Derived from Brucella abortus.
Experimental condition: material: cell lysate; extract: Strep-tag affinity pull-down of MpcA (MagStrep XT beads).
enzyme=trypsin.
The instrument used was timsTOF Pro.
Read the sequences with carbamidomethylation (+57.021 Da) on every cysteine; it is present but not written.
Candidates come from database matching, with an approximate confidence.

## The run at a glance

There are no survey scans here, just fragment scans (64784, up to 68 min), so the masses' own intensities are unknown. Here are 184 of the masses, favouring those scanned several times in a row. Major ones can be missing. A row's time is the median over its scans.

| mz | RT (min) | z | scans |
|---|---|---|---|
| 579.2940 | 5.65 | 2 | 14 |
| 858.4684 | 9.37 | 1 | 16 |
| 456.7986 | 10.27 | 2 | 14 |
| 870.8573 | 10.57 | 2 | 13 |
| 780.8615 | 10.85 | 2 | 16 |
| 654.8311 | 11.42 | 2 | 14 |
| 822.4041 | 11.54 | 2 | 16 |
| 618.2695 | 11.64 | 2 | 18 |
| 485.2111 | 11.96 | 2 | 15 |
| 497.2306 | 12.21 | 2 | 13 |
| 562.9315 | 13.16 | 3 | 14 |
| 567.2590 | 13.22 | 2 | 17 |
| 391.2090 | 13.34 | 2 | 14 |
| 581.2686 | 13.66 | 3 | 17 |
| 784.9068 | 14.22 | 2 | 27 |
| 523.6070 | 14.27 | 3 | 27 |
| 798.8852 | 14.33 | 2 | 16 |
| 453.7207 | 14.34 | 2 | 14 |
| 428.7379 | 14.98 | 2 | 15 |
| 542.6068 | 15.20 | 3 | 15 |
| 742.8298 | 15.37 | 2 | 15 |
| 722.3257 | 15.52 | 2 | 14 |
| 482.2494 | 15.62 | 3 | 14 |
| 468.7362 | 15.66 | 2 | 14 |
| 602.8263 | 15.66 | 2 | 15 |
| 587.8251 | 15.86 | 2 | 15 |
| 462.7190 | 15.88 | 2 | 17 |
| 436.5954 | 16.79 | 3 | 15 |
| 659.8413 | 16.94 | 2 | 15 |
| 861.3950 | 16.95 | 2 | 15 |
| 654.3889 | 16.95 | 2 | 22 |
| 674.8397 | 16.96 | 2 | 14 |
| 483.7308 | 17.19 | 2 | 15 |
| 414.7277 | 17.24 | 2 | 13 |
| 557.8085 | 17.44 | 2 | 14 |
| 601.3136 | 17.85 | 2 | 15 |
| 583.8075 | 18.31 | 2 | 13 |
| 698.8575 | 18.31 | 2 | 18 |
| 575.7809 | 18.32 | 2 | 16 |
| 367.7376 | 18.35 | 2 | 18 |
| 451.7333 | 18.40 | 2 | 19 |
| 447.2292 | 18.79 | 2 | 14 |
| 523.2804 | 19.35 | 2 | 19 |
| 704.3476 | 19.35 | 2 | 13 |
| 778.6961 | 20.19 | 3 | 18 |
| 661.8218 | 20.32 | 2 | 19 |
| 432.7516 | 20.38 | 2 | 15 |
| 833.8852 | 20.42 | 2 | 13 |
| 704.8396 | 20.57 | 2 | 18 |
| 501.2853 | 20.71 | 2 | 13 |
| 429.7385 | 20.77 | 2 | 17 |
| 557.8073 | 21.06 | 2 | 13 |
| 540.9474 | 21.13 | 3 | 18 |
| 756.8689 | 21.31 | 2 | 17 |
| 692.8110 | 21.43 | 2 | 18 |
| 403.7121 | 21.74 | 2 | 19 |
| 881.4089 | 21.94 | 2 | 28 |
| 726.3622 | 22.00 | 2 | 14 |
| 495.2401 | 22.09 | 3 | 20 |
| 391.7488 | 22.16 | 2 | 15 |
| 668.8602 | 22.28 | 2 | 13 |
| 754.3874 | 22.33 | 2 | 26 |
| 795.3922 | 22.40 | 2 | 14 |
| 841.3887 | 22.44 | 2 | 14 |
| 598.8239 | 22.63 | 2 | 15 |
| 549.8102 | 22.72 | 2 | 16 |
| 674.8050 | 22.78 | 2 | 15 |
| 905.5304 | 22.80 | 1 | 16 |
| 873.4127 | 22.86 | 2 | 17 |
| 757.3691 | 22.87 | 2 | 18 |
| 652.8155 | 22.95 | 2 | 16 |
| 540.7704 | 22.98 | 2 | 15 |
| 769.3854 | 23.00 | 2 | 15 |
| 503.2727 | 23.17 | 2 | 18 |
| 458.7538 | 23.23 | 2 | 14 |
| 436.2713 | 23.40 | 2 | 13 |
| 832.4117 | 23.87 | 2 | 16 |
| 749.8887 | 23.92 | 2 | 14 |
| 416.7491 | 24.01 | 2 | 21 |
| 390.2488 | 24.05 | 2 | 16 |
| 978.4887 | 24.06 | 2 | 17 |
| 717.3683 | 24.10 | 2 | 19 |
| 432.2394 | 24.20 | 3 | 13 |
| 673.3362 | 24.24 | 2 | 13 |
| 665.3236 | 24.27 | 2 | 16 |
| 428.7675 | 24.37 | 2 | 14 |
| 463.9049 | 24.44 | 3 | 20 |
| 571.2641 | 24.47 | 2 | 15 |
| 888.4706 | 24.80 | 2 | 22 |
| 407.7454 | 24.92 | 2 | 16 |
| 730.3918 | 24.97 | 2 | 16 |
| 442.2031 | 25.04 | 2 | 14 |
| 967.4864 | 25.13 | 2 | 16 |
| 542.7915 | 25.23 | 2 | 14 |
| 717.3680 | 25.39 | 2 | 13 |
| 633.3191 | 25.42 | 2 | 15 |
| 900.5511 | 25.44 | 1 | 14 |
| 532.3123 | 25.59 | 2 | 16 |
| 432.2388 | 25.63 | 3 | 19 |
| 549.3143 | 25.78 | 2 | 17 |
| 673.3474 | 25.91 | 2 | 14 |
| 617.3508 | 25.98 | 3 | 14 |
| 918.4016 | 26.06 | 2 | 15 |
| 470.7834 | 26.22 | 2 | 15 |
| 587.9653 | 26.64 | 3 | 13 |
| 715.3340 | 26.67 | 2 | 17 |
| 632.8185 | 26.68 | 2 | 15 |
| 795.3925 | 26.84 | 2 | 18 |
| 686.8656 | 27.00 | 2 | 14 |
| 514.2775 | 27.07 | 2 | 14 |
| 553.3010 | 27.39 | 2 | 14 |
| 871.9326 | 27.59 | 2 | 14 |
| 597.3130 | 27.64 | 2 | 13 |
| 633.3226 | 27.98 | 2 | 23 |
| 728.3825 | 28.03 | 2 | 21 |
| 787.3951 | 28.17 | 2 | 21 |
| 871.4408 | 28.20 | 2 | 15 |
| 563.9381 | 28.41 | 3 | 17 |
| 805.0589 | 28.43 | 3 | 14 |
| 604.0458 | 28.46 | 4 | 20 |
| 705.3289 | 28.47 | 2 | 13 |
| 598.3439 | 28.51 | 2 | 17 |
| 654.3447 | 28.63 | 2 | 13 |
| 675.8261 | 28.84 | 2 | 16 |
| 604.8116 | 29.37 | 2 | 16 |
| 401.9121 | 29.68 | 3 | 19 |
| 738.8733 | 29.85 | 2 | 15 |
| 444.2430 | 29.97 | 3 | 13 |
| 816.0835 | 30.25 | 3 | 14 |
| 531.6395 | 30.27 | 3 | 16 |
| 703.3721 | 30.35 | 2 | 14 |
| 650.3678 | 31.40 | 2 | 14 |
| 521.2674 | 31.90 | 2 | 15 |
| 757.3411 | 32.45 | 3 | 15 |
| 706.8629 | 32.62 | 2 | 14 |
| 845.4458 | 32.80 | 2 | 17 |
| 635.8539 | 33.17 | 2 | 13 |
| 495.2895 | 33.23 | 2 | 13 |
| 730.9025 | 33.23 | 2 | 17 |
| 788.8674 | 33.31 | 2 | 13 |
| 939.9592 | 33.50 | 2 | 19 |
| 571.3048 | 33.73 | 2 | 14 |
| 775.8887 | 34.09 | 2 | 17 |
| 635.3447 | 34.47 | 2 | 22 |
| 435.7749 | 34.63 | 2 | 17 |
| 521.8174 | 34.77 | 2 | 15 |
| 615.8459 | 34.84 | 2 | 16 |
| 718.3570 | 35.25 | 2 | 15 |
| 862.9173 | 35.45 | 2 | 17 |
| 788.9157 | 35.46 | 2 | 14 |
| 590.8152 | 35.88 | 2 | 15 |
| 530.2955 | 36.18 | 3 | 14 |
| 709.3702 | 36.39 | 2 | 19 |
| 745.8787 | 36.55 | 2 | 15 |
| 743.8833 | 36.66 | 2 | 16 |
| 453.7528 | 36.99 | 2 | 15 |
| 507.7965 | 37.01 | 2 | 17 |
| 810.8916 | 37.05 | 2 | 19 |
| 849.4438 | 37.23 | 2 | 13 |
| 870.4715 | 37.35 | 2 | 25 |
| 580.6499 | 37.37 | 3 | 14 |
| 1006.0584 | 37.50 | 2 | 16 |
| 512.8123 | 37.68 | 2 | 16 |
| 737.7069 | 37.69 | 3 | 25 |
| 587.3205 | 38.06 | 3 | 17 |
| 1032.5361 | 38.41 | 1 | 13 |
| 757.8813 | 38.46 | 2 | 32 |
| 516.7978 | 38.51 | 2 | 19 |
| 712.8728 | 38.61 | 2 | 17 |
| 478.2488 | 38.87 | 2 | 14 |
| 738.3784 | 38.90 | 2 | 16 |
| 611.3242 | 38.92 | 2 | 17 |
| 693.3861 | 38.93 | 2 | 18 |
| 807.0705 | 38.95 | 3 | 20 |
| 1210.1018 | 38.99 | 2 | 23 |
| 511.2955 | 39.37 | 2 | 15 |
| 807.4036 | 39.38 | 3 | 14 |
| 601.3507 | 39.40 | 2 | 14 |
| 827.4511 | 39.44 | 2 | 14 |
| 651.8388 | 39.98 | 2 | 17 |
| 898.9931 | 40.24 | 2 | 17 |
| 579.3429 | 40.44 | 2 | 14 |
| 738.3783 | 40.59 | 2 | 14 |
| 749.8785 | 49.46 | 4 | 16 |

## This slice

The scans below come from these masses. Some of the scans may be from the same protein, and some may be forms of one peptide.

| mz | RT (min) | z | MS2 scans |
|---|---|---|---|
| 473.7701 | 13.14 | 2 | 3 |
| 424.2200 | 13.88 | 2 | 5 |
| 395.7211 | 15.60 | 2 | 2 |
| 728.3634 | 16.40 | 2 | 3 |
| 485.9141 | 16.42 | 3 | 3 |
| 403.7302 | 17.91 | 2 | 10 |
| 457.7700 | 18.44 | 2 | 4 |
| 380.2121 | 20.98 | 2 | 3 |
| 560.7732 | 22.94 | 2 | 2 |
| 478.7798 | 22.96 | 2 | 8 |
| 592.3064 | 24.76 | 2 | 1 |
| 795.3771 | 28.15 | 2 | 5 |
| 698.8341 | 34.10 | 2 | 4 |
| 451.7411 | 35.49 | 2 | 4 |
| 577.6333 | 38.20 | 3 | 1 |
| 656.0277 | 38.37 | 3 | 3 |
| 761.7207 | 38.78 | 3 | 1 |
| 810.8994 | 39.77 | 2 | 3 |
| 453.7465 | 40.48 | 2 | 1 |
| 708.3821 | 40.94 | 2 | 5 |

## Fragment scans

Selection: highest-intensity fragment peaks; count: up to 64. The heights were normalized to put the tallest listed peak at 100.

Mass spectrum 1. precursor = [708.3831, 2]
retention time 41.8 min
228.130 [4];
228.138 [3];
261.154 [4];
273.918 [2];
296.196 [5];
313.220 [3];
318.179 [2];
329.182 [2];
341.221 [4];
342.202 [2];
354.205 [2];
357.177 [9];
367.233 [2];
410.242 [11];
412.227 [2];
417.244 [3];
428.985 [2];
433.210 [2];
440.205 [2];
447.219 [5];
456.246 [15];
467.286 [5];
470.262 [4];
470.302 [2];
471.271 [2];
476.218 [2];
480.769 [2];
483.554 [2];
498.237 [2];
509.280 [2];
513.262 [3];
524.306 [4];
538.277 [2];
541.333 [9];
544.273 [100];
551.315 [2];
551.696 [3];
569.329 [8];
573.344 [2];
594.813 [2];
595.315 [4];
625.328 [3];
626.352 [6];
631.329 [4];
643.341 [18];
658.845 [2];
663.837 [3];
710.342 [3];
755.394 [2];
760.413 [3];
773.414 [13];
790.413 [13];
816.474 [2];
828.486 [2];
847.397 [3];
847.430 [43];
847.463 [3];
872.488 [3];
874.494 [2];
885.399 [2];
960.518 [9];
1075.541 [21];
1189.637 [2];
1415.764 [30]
What each peak is:
261.154	y_3
447.219	y_5
544.273	y_6
643.341	y_7
790.413	y_8
847.430	y_9
960.518	y_10
480.769	y_10(2+)
1075.541	y_11
538.277	y_11(2+)
594.813	y_12(2+)
658.845	y_14(2+)
228.138	b_3
341.221	b_4
456.246	b_5
569.329	b_6
626.352	b_7
773.414	b_8
872.488	b_9
625.328	y_7-H2O
551.315	b_6-H2O
541.333	a_6
318.179	int LGF
342.202	int LDL
357.177	int GALD
433.210	int DLGF
Top candidate: VGALDLGFVPGEGGK, 99%
Source protein: NADH-quinone oxidoreductase (nuoG, Q57DU5)

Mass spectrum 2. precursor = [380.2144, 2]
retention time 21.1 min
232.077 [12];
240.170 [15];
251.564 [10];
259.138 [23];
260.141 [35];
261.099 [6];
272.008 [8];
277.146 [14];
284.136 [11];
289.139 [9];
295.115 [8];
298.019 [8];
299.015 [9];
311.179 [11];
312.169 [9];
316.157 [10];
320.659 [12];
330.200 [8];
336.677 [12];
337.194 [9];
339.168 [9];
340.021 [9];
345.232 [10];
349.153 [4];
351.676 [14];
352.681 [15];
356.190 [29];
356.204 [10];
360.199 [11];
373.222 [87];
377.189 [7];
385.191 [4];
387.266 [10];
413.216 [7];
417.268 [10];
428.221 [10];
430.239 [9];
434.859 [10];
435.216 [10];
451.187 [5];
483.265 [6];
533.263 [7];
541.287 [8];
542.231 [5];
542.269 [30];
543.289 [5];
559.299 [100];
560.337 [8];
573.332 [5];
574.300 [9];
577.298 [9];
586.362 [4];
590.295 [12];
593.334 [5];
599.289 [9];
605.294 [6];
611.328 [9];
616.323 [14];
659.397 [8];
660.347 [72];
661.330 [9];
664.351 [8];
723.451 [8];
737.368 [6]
What each peak is: none made
Top candidate: none found

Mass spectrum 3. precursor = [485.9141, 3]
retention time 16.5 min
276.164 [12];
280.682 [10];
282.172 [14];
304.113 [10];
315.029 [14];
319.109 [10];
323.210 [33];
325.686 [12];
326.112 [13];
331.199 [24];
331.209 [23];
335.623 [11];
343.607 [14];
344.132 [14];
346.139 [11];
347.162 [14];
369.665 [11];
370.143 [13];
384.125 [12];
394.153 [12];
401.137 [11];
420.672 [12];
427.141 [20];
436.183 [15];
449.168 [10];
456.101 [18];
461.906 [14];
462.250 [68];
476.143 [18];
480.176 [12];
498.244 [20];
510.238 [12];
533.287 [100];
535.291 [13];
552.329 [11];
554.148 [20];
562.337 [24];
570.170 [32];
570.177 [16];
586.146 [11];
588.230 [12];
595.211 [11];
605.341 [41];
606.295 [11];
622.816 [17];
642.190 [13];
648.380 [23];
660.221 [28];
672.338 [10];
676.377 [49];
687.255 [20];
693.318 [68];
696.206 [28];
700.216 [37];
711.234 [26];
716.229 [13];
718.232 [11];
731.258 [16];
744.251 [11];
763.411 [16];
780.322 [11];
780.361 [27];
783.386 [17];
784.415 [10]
What each peak is:
331.209	y_3
462.250	y_4
533.287	y_5
693.318	y_6
347.162	y_6(2+)
510.238	y_10(2+)
622.816	y_12(2+)
605.341	b_7
676.377	b_8
763.411	b_9
648.380	a_8
319.109	int ASC
323.210	int PPK
562.337	int PPKPAA
Top candidate: GGPPKPAASCAMGVR, 99%
Source protein: NADH-quinone oxidoreductase (nuoG, Q57DU5)

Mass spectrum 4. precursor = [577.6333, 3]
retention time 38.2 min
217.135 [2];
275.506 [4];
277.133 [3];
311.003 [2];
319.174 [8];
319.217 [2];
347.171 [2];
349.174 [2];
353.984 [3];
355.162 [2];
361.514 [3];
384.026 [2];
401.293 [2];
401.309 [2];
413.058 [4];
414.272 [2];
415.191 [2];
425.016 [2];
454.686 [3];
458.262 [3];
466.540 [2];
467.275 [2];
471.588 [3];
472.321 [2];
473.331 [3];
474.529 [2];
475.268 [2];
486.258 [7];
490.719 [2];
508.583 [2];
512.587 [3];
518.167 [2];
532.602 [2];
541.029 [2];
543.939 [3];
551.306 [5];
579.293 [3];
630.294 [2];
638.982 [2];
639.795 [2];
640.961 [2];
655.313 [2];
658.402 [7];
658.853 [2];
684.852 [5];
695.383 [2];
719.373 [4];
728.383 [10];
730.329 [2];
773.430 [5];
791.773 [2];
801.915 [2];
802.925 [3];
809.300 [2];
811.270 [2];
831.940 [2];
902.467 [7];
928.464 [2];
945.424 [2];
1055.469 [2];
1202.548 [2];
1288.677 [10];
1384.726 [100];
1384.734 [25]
What each peak is:
401.293	y_3
472.321	y_4
658.402	y_5
773.430	y_6
902.467	y_7
551.306	y_9(2+)
1384.726	y_12
728.383	y_13(2+)
801.915	y_14(2+)
347.171	b_4
630.294	b_7
719.373	y_13-H2O(2+)
1055.469	b_11-H2O
319.174	a_4
355.162	int APGE
Top candidate: AGFAPGEAKEDWAILR, 99%
Source protein: NADH-quinone oxidoreductase (nuoG, Q57DU5)

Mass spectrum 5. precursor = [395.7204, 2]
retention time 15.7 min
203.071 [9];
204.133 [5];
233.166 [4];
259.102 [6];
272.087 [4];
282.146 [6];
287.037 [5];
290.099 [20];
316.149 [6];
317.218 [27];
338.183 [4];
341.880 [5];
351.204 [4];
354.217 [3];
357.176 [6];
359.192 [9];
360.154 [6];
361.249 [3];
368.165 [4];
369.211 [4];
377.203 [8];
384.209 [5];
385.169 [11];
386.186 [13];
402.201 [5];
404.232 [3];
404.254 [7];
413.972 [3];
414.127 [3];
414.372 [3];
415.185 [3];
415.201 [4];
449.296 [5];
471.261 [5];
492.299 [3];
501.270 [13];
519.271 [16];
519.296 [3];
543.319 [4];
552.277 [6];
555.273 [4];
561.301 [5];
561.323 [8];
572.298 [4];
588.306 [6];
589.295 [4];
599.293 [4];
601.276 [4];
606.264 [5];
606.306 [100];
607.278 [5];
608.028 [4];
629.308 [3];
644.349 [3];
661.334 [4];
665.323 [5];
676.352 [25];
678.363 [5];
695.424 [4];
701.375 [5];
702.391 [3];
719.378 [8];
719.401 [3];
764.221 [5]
What each peak is:
204.133	y_2
317.218	y_3
404.254	y_4
519.271	y_5
606.306	y_6
719.401	y_7
501.270	y_5-H2O
588.306	y_6-H2O
701.375	y_7-H2O
272.087	int SDS-H2O
290.099	int SDS
316.149	int LSD
Top candidate: ALSDSLGK, 99%
Source protein: NADH-quinone oxidoreductase (nuoG, Q57DU5)

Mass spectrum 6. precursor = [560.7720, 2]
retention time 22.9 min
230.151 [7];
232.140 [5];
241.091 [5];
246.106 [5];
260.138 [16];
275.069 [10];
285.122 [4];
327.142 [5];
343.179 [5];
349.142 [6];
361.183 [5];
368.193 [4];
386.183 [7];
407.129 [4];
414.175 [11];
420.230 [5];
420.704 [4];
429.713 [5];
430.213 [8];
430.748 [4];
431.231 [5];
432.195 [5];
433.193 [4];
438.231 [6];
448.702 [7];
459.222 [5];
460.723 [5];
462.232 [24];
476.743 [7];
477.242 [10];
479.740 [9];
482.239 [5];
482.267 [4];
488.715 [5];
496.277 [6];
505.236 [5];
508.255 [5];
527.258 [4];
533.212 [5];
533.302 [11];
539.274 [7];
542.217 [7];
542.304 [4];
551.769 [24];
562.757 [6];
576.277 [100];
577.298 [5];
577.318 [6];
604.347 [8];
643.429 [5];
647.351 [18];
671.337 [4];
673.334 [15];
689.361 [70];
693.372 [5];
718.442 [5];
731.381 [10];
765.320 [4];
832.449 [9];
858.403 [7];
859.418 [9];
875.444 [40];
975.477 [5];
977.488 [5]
What each peak is:
232.140	y_2
361.183	y_3
462.232	y_4
576.277	y_5
689.361	y_6
875.444	y_7
438.231	y_7(2+)
246.106	b_3
432.195	b_4
343.179	y_3-H2O
671.337	y_6-H2O
858.403	y_7-NH3
429.713	y_7-NH3(2+)
479.740	y_8-H2O(2+)
508.255	y_9-H2O(2+)
414.175	b_4-H2O
527.258	b_5-H2O
551.769	precursor-H2O(2+)
Top candidate: SGTWLNTEGR, 99%
Source protein: NADH-quinone oxidoreductase (nuoG, Q57DU5)

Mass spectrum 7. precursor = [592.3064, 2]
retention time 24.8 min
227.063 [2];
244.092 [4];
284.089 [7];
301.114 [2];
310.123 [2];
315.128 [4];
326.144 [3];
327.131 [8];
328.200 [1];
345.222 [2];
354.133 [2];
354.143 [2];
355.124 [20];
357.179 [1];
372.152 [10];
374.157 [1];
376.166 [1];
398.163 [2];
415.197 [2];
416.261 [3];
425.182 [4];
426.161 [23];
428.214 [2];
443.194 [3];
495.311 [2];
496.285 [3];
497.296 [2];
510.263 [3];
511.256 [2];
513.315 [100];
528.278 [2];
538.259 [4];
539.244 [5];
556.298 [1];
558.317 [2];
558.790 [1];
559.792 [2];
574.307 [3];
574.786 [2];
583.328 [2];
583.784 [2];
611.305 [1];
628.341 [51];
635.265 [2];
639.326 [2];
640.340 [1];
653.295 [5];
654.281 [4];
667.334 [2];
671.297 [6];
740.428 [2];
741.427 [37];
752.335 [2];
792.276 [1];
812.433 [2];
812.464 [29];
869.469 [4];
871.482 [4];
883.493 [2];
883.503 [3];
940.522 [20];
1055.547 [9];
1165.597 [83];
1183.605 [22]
What each peak is:
345.222	y_3
416.261	y_4
513.315	y_5
628.341	y_6
741.427	y_7
812.464	y_8
883.503	y_9
940.522	y_10
1055.547	y_11
528.278	y_11(2+)
244.092	b_2
301.114	b_3
372.152	b_4
671.297	b_7
328.200	y_3-NH3
496.285	y_5-NH3
284.089	b_3-NH3
354.143	b_4-H2O
355.124	b_4-NH3
425.182	b_5-H2O
426.161	b_5-NH3
538.259	b_6-H2O
539.244	b_6-NH3
653.295	b_7-H2O
1183.605	precursor
315.128	int DGAA
Top candidate: QDGAALDPALGR, 99%
Source protein: NADH-quinone oxidoreductase (nuoG, Q57DU5)

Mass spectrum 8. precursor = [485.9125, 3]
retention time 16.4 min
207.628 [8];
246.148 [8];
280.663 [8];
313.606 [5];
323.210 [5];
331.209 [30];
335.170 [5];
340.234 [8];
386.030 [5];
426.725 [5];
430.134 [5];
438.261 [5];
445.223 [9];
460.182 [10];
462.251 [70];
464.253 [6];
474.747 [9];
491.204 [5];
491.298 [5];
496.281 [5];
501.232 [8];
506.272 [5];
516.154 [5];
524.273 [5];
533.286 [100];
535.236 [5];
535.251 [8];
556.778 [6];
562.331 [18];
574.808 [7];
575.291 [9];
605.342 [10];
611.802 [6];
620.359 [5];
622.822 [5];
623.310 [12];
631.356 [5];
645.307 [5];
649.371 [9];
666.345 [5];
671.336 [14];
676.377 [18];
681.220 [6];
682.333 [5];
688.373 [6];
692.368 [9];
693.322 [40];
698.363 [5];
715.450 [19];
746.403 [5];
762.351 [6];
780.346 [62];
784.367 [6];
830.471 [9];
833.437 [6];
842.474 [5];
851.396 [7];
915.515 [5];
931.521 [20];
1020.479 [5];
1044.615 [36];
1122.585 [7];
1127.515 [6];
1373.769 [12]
The same precursor as scan 3 and at about the same time. Shared peaks include that scan's b_7, b_8, y_3, y_4, y_5, y_6 and y_12(2+).
What each peak is:
331.209	y_3
462.251	y_4
533.286	y_5
693.322	y_6
780.346	y_7
851.396	y_8
622.822	y_12(2+)
671.336	y_13(2+)
605.342	b_7
676.377	b_8
445.223	y_4-NH3
762.351	y_7-H2O
501.232	y_10-H2O(2+)
323.210	int PPK
491.298	int PPKPA
Top candidate: GGPPKPAASCAMGVR, 99%
Source protein: NADH-quinone oxidoreductase (nuoG, Q57DU5)

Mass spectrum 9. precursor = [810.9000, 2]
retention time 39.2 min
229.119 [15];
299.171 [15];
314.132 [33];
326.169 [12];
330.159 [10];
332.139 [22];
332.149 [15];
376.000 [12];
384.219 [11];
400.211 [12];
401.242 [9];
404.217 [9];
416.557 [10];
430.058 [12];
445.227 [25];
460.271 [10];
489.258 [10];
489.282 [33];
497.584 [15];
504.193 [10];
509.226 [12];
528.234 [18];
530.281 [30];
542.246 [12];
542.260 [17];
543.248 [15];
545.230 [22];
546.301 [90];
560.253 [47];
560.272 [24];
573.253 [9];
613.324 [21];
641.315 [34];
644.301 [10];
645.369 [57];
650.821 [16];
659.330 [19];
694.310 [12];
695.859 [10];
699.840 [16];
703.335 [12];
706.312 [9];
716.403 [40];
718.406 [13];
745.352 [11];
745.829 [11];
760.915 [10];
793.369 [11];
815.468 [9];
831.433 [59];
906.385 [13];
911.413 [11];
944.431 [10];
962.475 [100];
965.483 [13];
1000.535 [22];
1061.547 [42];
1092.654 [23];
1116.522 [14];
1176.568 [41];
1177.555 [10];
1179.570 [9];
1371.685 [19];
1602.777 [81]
What each peak is:
489.282	y_4
546.301	y_5
645.369	y_6
716.403	y_7
831.433	y_8
962.475	y_9
1061.547	y_10
1176.568	y_11
695.859	y_13(2+)
332.149	b_3
445.227	b_4
560.253	b_5
659.330	b_6
314.132	b_3-H2O
542.246	b_5-H2O
641.315	b_6-H2O
229.119	int ID
Top candidate: TETIDVMDAVGSNIR, 99%
Source protein: NADH-quinone oxidoreductase (nuoG, Q57DU5)

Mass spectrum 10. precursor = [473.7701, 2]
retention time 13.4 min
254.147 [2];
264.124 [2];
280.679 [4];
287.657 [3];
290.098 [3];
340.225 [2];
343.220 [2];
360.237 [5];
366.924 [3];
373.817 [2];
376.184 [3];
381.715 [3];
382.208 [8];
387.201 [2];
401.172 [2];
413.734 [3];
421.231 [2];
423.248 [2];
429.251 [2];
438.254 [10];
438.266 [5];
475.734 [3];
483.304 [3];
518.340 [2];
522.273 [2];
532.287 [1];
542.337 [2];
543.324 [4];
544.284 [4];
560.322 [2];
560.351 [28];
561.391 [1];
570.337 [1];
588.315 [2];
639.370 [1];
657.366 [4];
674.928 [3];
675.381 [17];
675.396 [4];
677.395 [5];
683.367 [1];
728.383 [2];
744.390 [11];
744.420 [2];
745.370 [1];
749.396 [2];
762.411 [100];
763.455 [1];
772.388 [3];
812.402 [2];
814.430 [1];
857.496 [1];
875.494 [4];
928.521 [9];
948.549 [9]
Against scan 5, this peptide measures about 156.10 Da heavier. Moved by the same mass: scan 5's y_2 to 360.237 (y_3 here), y_4 to 560.351 (y_5 here), y_5 to 675.381 (y_6 here), y_6 to 762.411 (y_7 here), y_7 to 875.494 (y_8 here).
What each peak is:
360.237	y_3
560.351	y_5
280.679	y_5(2+)
675.381	y_6
762.411	y_7
381.715	y_7(2+)
875.494	y_8
438.254	y_8(2+)
542.337	y_5-H2O
543.324	y_5-NH3
657.366	y_6-H2O
744.390	y_7-H2O
857.496	y_8-H2O
429.251	y_8-H2O(2+)
254.147	b_3-H2O
290.098	int SDS
Top candidate: ALSDSLGKR, 99%
Source protein: NADH-quinone oxidoreductase (nuoG, Q57DU5)

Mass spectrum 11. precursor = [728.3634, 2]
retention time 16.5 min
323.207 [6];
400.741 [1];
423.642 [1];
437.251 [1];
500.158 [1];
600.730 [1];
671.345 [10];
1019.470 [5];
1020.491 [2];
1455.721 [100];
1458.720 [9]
What each peak is:
1019.470	y_10
671.345	y_13(2+)
437.251	b_5
1455.721	precursor
Top candidate: GGPPKPAASCAMGVR, 60%; alternatively something unlisted, 40%
Source protein: NADH-quinone oxidoreductase (nuoG, Q57DU5), if the peptide is right

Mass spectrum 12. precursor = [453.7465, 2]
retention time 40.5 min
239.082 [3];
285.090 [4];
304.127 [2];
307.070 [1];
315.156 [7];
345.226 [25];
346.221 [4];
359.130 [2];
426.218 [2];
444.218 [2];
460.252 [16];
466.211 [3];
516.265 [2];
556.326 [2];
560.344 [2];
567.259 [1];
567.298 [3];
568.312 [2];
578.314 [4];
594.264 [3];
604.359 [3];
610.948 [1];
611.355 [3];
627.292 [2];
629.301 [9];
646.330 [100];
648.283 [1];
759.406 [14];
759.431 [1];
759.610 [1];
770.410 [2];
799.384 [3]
What each peak is:
345.226	y_3
460.252	y_4
646.330	y_5
759.406	y_6
629.301	y_5-NH3
315.156	y_5-NH3(2+)
Top candidate: FIWDGLR, 99%
Source protein: NADH-quinone oxidoreductase (nuoG, Q57DU5)

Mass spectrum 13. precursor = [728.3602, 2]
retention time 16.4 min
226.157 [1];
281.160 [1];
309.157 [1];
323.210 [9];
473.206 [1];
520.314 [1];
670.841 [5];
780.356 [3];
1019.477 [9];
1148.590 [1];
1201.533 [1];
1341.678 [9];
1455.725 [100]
What each peak is:
780.356	y_7
1019.477	y_10
1341.678	y_13
309.157	b_4
281.160	a_4
1455.725	precursor
Top candidate: GGPPKPAASCAMGVR, 90%
Source protein: NADH-quinone oxidoreductase (nuoG, Q57DU5)

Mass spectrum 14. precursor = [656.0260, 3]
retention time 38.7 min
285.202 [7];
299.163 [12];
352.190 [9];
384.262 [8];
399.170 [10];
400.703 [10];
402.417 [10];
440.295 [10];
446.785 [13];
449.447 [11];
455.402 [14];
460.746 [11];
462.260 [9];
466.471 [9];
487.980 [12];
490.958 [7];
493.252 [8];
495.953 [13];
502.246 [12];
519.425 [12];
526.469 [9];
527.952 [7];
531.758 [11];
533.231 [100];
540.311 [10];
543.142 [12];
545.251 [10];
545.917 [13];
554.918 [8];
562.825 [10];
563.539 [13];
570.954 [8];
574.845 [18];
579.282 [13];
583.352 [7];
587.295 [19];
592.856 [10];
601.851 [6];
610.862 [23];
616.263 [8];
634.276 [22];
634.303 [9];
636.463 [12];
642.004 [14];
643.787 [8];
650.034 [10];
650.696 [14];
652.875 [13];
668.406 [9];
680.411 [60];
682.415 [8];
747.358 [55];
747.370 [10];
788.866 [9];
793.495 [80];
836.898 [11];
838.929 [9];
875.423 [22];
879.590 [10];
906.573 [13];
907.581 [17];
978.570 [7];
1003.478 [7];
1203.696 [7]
What each peak is:
533.231	y_5
634.276	y_6
747.358	y_7
875.423	y_9
1003.478	y_10
502.246	y_10(2+)
587.295	y_12(2+)
680.411	b_6
793.495	b_7
906.573	b_8
574.845	b_11(2+)
616.263	y_6-H2O
400.703	y_8-H2O(2+)
601.851	b_12-NH3(2+)
650.034	precursor-H2O(3+)
Top candidate: AERPLIIIGQGALTGEDGR, 99%
Source protein: NADH-quinone oxidoreductase (nuoG, Q57DU5)

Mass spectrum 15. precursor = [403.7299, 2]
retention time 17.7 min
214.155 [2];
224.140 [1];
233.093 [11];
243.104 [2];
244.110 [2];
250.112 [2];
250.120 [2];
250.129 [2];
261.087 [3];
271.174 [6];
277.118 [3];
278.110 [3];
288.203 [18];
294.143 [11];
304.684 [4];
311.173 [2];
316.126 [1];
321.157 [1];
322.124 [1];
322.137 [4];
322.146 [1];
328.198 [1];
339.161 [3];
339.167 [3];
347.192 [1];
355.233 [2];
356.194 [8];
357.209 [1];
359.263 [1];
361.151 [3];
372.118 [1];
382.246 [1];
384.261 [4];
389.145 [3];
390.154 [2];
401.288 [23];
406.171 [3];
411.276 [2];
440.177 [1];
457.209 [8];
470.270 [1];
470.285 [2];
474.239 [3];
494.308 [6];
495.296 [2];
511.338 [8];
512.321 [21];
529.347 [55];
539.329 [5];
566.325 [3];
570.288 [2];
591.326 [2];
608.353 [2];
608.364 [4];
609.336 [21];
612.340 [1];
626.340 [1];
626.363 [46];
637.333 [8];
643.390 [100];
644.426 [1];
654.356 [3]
What each peak is: none made
Top candidate: none found

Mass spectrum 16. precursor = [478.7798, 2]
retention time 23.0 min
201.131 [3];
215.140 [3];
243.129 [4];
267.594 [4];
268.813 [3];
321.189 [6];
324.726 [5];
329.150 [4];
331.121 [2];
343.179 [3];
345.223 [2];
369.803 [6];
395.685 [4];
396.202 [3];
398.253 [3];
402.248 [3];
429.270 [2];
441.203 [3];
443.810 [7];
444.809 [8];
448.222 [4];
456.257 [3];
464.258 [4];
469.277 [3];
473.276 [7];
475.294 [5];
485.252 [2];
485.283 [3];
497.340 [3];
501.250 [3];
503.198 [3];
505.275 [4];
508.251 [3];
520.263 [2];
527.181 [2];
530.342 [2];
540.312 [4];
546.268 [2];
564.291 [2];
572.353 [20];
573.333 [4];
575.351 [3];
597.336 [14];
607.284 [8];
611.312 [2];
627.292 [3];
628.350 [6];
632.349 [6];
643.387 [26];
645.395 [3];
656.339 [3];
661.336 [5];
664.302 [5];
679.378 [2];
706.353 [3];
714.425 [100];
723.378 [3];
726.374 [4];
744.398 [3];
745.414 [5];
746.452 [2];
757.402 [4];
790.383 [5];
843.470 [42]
What each peak is:
473.276	y_4
572.353	y_5
643.387	y_6
714.425	y_7
843.470	y_8
343.179	y_3-NH3
456.257	y_4-NH3
215.140	a_2
Top candidate: IEAAVLNAR, 99%
Source protein: NADH-quinone oxidoreductase (nuoG, Q57DU5)

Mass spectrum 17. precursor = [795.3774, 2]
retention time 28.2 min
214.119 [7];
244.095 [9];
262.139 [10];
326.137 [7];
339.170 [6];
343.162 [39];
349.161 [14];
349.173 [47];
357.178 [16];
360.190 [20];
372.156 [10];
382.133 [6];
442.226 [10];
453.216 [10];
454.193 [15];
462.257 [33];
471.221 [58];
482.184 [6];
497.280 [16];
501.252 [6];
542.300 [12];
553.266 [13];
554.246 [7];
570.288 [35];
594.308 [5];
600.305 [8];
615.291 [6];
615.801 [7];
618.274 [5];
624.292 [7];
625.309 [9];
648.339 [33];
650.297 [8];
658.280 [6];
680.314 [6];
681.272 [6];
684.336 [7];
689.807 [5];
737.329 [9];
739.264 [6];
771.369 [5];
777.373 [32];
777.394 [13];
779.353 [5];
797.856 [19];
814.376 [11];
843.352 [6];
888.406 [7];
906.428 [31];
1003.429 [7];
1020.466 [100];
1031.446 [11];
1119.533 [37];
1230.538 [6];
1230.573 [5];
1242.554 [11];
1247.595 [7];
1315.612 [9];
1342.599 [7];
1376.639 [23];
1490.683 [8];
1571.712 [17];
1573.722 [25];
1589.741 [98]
What each peak is:
262.139	y_2
349.173	y_3
462.257	y_4
648.339	y_5
777.373	y_6
906.428	y_7
1020.466	y_8
1119.533	y_9
1247.595	y_10
1376.639	y_11
1490.683	y_12
214.119	b_2
343.162	b_3
471.221	b_4
570.288	b_5
684.336	b_6
888.406	y_7-H2O
1003.429	y_8-NH3
1230.573	y_10-NH3
615.291	y_10-H2O(2+)
680.314	y_11-NH3(2+)
737.329	y_12-NH3(2+)
326.137	b_3-NH3
453.216	b_4-H2O
454.193	b_4-NH3
553.266	b_5-NH3
1589.741	precursor
244.095	int NE
357.178	int EQV
372.156	int NEQ
Top candidate: VNEQVNEEWISDK, 99%
Source protein: NADH-quinone oxidoreductase (nuoG, Q57DU5)

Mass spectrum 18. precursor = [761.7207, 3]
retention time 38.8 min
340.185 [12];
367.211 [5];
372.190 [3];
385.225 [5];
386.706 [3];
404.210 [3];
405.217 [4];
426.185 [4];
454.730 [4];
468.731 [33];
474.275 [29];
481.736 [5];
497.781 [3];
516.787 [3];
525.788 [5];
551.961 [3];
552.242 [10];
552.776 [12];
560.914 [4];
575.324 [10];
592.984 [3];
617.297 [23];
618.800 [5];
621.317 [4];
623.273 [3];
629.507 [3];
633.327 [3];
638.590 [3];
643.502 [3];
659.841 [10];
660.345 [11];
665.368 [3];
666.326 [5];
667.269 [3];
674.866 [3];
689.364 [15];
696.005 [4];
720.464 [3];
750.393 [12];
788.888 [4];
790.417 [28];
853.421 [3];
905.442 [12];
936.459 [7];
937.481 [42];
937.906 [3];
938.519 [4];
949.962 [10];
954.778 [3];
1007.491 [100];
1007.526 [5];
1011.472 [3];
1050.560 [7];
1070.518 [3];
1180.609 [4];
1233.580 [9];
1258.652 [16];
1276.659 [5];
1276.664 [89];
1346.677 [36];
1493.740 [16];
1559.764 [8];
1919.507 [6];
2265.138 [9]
What each peak is:
474.275	y_4
575.324	y_5
689.364	y_6
790.417	y_7
937.481	y_8
1050.560	y_9
525.788	y_9(2+)
1276.659	y_11
949.962	y_18(2+)
385.225	b_3
750.393	b_7
404.210	b_8(2+)
936.459	b_9
468.731	b_9(2+)
1007.491	b_10
552.776	b_11(2+)
1233.580	b_12
617.297	b_12(2+)
1346.677	b_13
1493.740	b_14
905.442	b_17(2+)
386.706	y_7-H2O(2+)
516.787	y_9-H2O(2+)
1258.652	y_11-H2O
367.211	b_3-H2O
788.888	b_15-H2O(2+)
340.185	int PEI
552.242	int PGPNGE
Top candidate: DLRPGPNGEAPEIFTNTPMVK, 99%
Source protein: NADH-quinone oxidoreductase (nuoG, Q57DU5)

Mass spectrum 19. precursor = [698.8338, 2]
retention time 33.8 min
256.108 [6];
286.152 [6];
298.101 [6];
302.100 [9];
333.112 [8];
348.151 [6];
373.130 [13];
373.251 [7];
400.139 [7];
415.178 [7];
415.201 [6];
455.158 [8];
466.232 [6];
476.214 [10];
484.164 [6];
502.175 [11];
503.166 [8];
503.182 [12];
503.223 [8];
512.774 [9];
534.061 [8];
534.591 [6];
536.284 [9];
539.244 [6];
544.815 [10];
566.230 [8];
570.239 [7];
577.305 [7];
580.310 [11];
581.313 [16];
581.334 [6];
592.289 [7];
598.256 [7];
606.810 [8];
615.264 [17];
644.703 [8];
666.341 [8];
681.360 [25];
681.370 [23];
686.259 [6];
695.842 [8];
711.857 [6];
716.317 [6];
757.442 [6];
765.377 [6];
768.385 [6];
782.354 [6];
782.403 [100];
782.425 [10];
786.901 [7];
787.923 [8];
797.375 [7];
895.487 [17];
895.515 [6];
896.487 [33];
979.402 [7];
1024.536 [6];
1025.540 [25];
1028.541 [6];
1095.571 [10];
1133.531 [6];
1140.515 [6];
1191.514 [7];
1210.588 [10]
What each peak is:
580.310	y_4
681.360	y_5
782.403	y_6
895.487	y_7
1024.536	y_8
512.774	y_8(2+)
1095.571	y_9
1210.588	y_10
302.100	b_3
373.130	b_4
502.175	b_5
615.264	b_6
716.317	b_7
286.152	y_2-H2O
765.377	y_6-NH3
484.164	b_5-H2O
Top candidate: GEDAEITTYLER, 99%
Source protein: NADH-quinone oxidoreductase (nuoG, Q57DU5)

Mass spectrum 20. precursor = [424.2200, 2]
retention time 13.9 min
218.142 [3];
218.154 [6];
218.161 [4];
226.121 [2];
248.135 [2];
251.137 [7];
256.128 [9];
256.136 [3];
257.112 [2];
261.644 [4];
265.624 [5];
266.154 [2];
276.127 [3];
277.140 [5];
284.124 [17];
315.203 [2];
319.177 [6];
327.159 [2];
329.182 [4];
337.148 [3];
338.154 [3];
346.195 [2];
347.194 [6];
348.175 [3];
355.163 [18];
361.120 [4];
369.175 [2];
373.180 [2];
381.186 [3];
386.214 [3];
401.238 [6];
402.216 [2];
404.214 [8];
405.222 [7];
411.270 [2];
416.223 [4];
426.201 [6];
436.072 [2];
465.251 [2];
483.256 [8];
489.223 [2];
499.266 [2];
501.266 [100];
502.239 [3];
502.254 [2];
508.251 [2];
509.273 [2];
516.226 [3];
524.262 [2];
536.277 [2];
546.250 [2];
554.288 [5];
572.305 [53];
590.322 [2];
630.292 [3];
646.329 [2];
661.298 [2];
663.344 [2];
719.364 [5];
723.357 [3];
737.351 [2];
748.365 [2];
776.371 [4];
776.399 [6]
What each peak is:
218.154	y_2
347.194	y_3
404.214	y_4
501.266	y_5
251.137	y_5(2+)
572.305	y_6
719.364	y_7
776.399	y_8
630.292	b_7
329.182	y_3-H2O
483.256	y_5-H2O
554.288	y_6-H2O
248.135	a_3
226.121	int APG
284.124	int PGE
355.163	int APGE
Top candidate: AGFAPGEAK, 99%
Source protein: NADH-quinone oxidoreductase (nuoG, Q57DU5)

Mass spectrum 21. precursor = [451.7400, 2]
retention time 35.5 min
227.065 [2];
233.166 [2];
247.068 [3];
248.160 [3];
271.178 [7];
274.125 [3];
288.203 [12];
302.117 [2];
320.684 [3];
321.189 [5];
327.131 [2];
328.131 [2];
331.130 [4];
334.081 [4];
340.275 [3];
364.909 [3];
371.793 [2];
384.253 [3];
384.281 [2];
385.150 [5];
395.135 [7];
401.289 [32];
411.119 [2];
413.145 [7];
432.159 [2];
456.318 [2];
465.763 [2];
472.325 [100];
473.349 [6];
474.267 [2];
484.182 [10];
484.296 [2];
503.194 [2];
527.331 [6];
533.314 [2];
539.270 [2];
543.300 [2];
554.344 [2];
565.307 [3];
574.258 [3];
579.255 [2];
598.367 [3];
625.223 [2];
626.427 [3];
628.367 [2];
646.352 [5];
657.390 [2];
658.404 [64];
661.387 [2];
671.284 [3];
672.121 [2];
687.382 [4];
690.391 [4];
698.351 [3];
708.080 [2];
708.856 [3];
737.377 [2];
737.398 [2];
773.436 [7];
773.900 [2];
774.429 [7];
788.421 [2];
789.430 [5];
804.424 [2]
Compared with scan 4, the neutral mass is about 828.41 Da lighter. Recurring here: that scan's y_3, y_4, y_5 and y_6.
What each peak is:
288.203	y_2
401.289	y_3
472.325	y_4
658.404	y_5
773.436	y_6
271.178	y_2-NH3
321.189	y_5-NH3(2+)
227.065	b_2-H2O
413.145	b_3-H2O
484.182	b_4-H2O
Top candidate: EDWAILR, 99%
Source protein: NADH-quinone oxidoreductase (nuoG, Q57DU5)

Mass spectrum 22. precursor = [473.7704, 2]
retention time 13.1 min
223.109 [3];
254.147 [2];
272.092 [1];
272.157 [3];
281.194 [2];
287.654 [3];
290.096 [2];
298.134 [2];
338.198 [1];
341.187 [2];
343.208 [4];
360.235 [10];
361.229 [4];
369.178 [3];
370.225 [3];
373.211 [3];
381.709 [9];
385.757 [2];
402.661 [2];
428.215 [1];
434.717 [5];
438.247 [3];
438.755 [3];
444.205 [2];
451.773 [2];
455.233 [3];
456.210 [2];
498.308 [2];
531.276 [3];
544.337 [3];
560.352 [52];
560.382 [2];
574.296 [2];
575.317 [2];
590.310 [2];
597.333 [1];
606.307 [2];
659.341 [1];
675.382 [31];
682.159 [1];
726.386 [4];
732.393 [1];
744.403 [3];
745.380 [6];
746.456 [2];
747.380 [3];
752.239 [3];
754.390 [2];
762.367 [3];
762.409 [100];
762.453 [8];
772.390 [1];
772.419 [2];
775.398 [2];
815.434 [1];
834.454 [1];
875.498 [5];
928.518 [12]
Same precursor as scan 10 and at about the same time. The peaks in common include that scan's y_3, y_5, y_6, y_7, y_7(2+), y_8 and y_8(2+).
What each peak is:
360.235	y_3
560.352	y_5
675.382	y_6
338.198	y_6(2+)
762.409	y_7
381.709	y_7(2+)
875.498	y_8
438.247	y_8(2+)
272.157	b_3
772.419	b_8
343.208	y_3-NH3
744.403	y_7-H2O
745.380	y_7-NH3
254.147	b_3-H2O
369.178	b_4-H2O
456.210	b_5-H2O
290.096	int SDS
Top candidate: ALSDSLGKR, 99%
Source protein: NADH-quinone oxidoreductase (nuoG, Q57DU5)

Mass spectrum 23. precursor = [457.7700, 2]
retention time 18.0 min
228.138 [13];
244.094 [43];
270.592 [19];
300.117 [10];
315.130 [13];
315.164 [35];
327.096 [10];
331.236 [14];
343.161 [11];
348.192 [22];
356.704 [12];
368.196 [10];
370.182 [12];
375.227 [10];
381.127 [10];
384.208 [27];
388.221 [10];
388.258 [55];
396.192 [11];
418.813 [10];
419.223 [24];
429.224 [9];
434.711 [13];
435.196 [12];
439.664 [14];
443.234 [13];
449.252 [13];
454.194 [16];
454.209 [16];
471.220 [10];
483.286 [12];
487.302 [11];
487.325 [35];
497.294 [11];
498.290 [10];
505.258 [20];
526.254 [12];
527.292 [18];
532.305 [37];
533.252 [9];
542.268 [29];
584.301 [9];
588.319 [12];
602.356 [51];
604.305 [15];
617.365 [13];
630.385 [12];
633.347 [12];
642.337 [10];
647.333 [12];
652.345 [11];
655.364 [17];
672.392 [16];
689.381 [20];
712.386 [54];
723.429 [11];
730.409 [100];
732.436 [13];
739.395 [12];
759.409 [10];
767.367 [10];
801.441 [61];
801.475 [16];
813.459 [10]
What each peak is:
331.236	y_3
388.258	y_4
487.325	y_5
602.356	y_6
730.409	y_7
801.441	y_8
527.292	b_5
584.301	b_6
712.386	y_7-H2O
356.704	y_7-H2O(2+)
449.252	precursor-NH3(2+)
315.130	int AQD
343.161	int QDV
Top candidate: LAQDVGAIK, 99%
Source protein: NADH-quinone oxidoreductase (nuoG, Q57DU5)

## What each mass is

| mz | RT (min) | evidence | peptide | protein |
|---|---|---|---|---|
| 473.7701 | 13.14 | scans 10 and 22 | ALSDSLGKR | nuoG |
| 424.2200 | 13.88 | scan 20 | AGFAPGEAK | nuoG |
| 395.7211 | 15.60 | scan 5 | ALSDSLGK | nuoG |
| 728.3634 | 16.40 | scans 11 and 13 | GGPPKPAASCAMGVR | nuoG |
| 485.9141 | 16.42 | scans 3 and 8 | GGPPKPAASCAMGVR | nuoG |
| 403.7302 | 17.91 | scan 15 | not assigned | - |
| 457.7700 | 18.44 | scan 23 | LAQDVGAIK | nuoG |
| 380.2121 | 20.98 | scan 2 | not assigned | - |
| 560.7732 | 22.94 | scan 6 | SGTWLNTEGR | nuoG |
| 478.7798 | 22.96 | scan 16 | IEAAVLNAR | nuoG |
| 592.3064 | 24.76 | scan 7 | QDGAALDPALGR | nuoG |
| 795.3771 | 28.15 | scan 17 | VNEQVNEEWISDK | nuoG |
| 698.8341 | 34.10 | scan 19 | GEDAEITTYLER | nuoG |
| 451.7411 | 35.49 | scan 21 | EDWAILR | nuoG |
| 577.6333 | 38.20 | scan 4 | AGFAPGEAKEDWAILR | nuoG |
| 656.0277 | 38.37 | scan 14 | AERPLIIIGQGALTGEDGR | nuoG |
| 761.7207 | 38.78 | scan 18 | DLRPGPNGEAPEIFTNTPMVK | nuoG |
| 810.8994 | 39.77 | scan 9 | TETIDVMDAVGSNIR | nuoG |
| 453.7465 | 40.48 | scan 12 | FIWDGLR | nuoG |
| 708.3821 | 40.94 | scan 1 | VGALDLGFVPGEGGK | nuoG |

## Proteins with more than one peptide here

- Scans 1, 3, 4, 5, 6, 7, 8, 9, 10, 12, 13, 14, 16, 17, 18, 19, 20, 21, 22 and 23: 17 peptides of NADH-quinone oxidoreductase (nuoG, Q57DU5). These scans cover residues 54-89, 180-191, 227-241, 256-268, 271-277, 348-359, 386-394, 446-464, 473-481, 497-511, 568-577 and 584-608 of its 694 residues. Scan 11 may belong here too.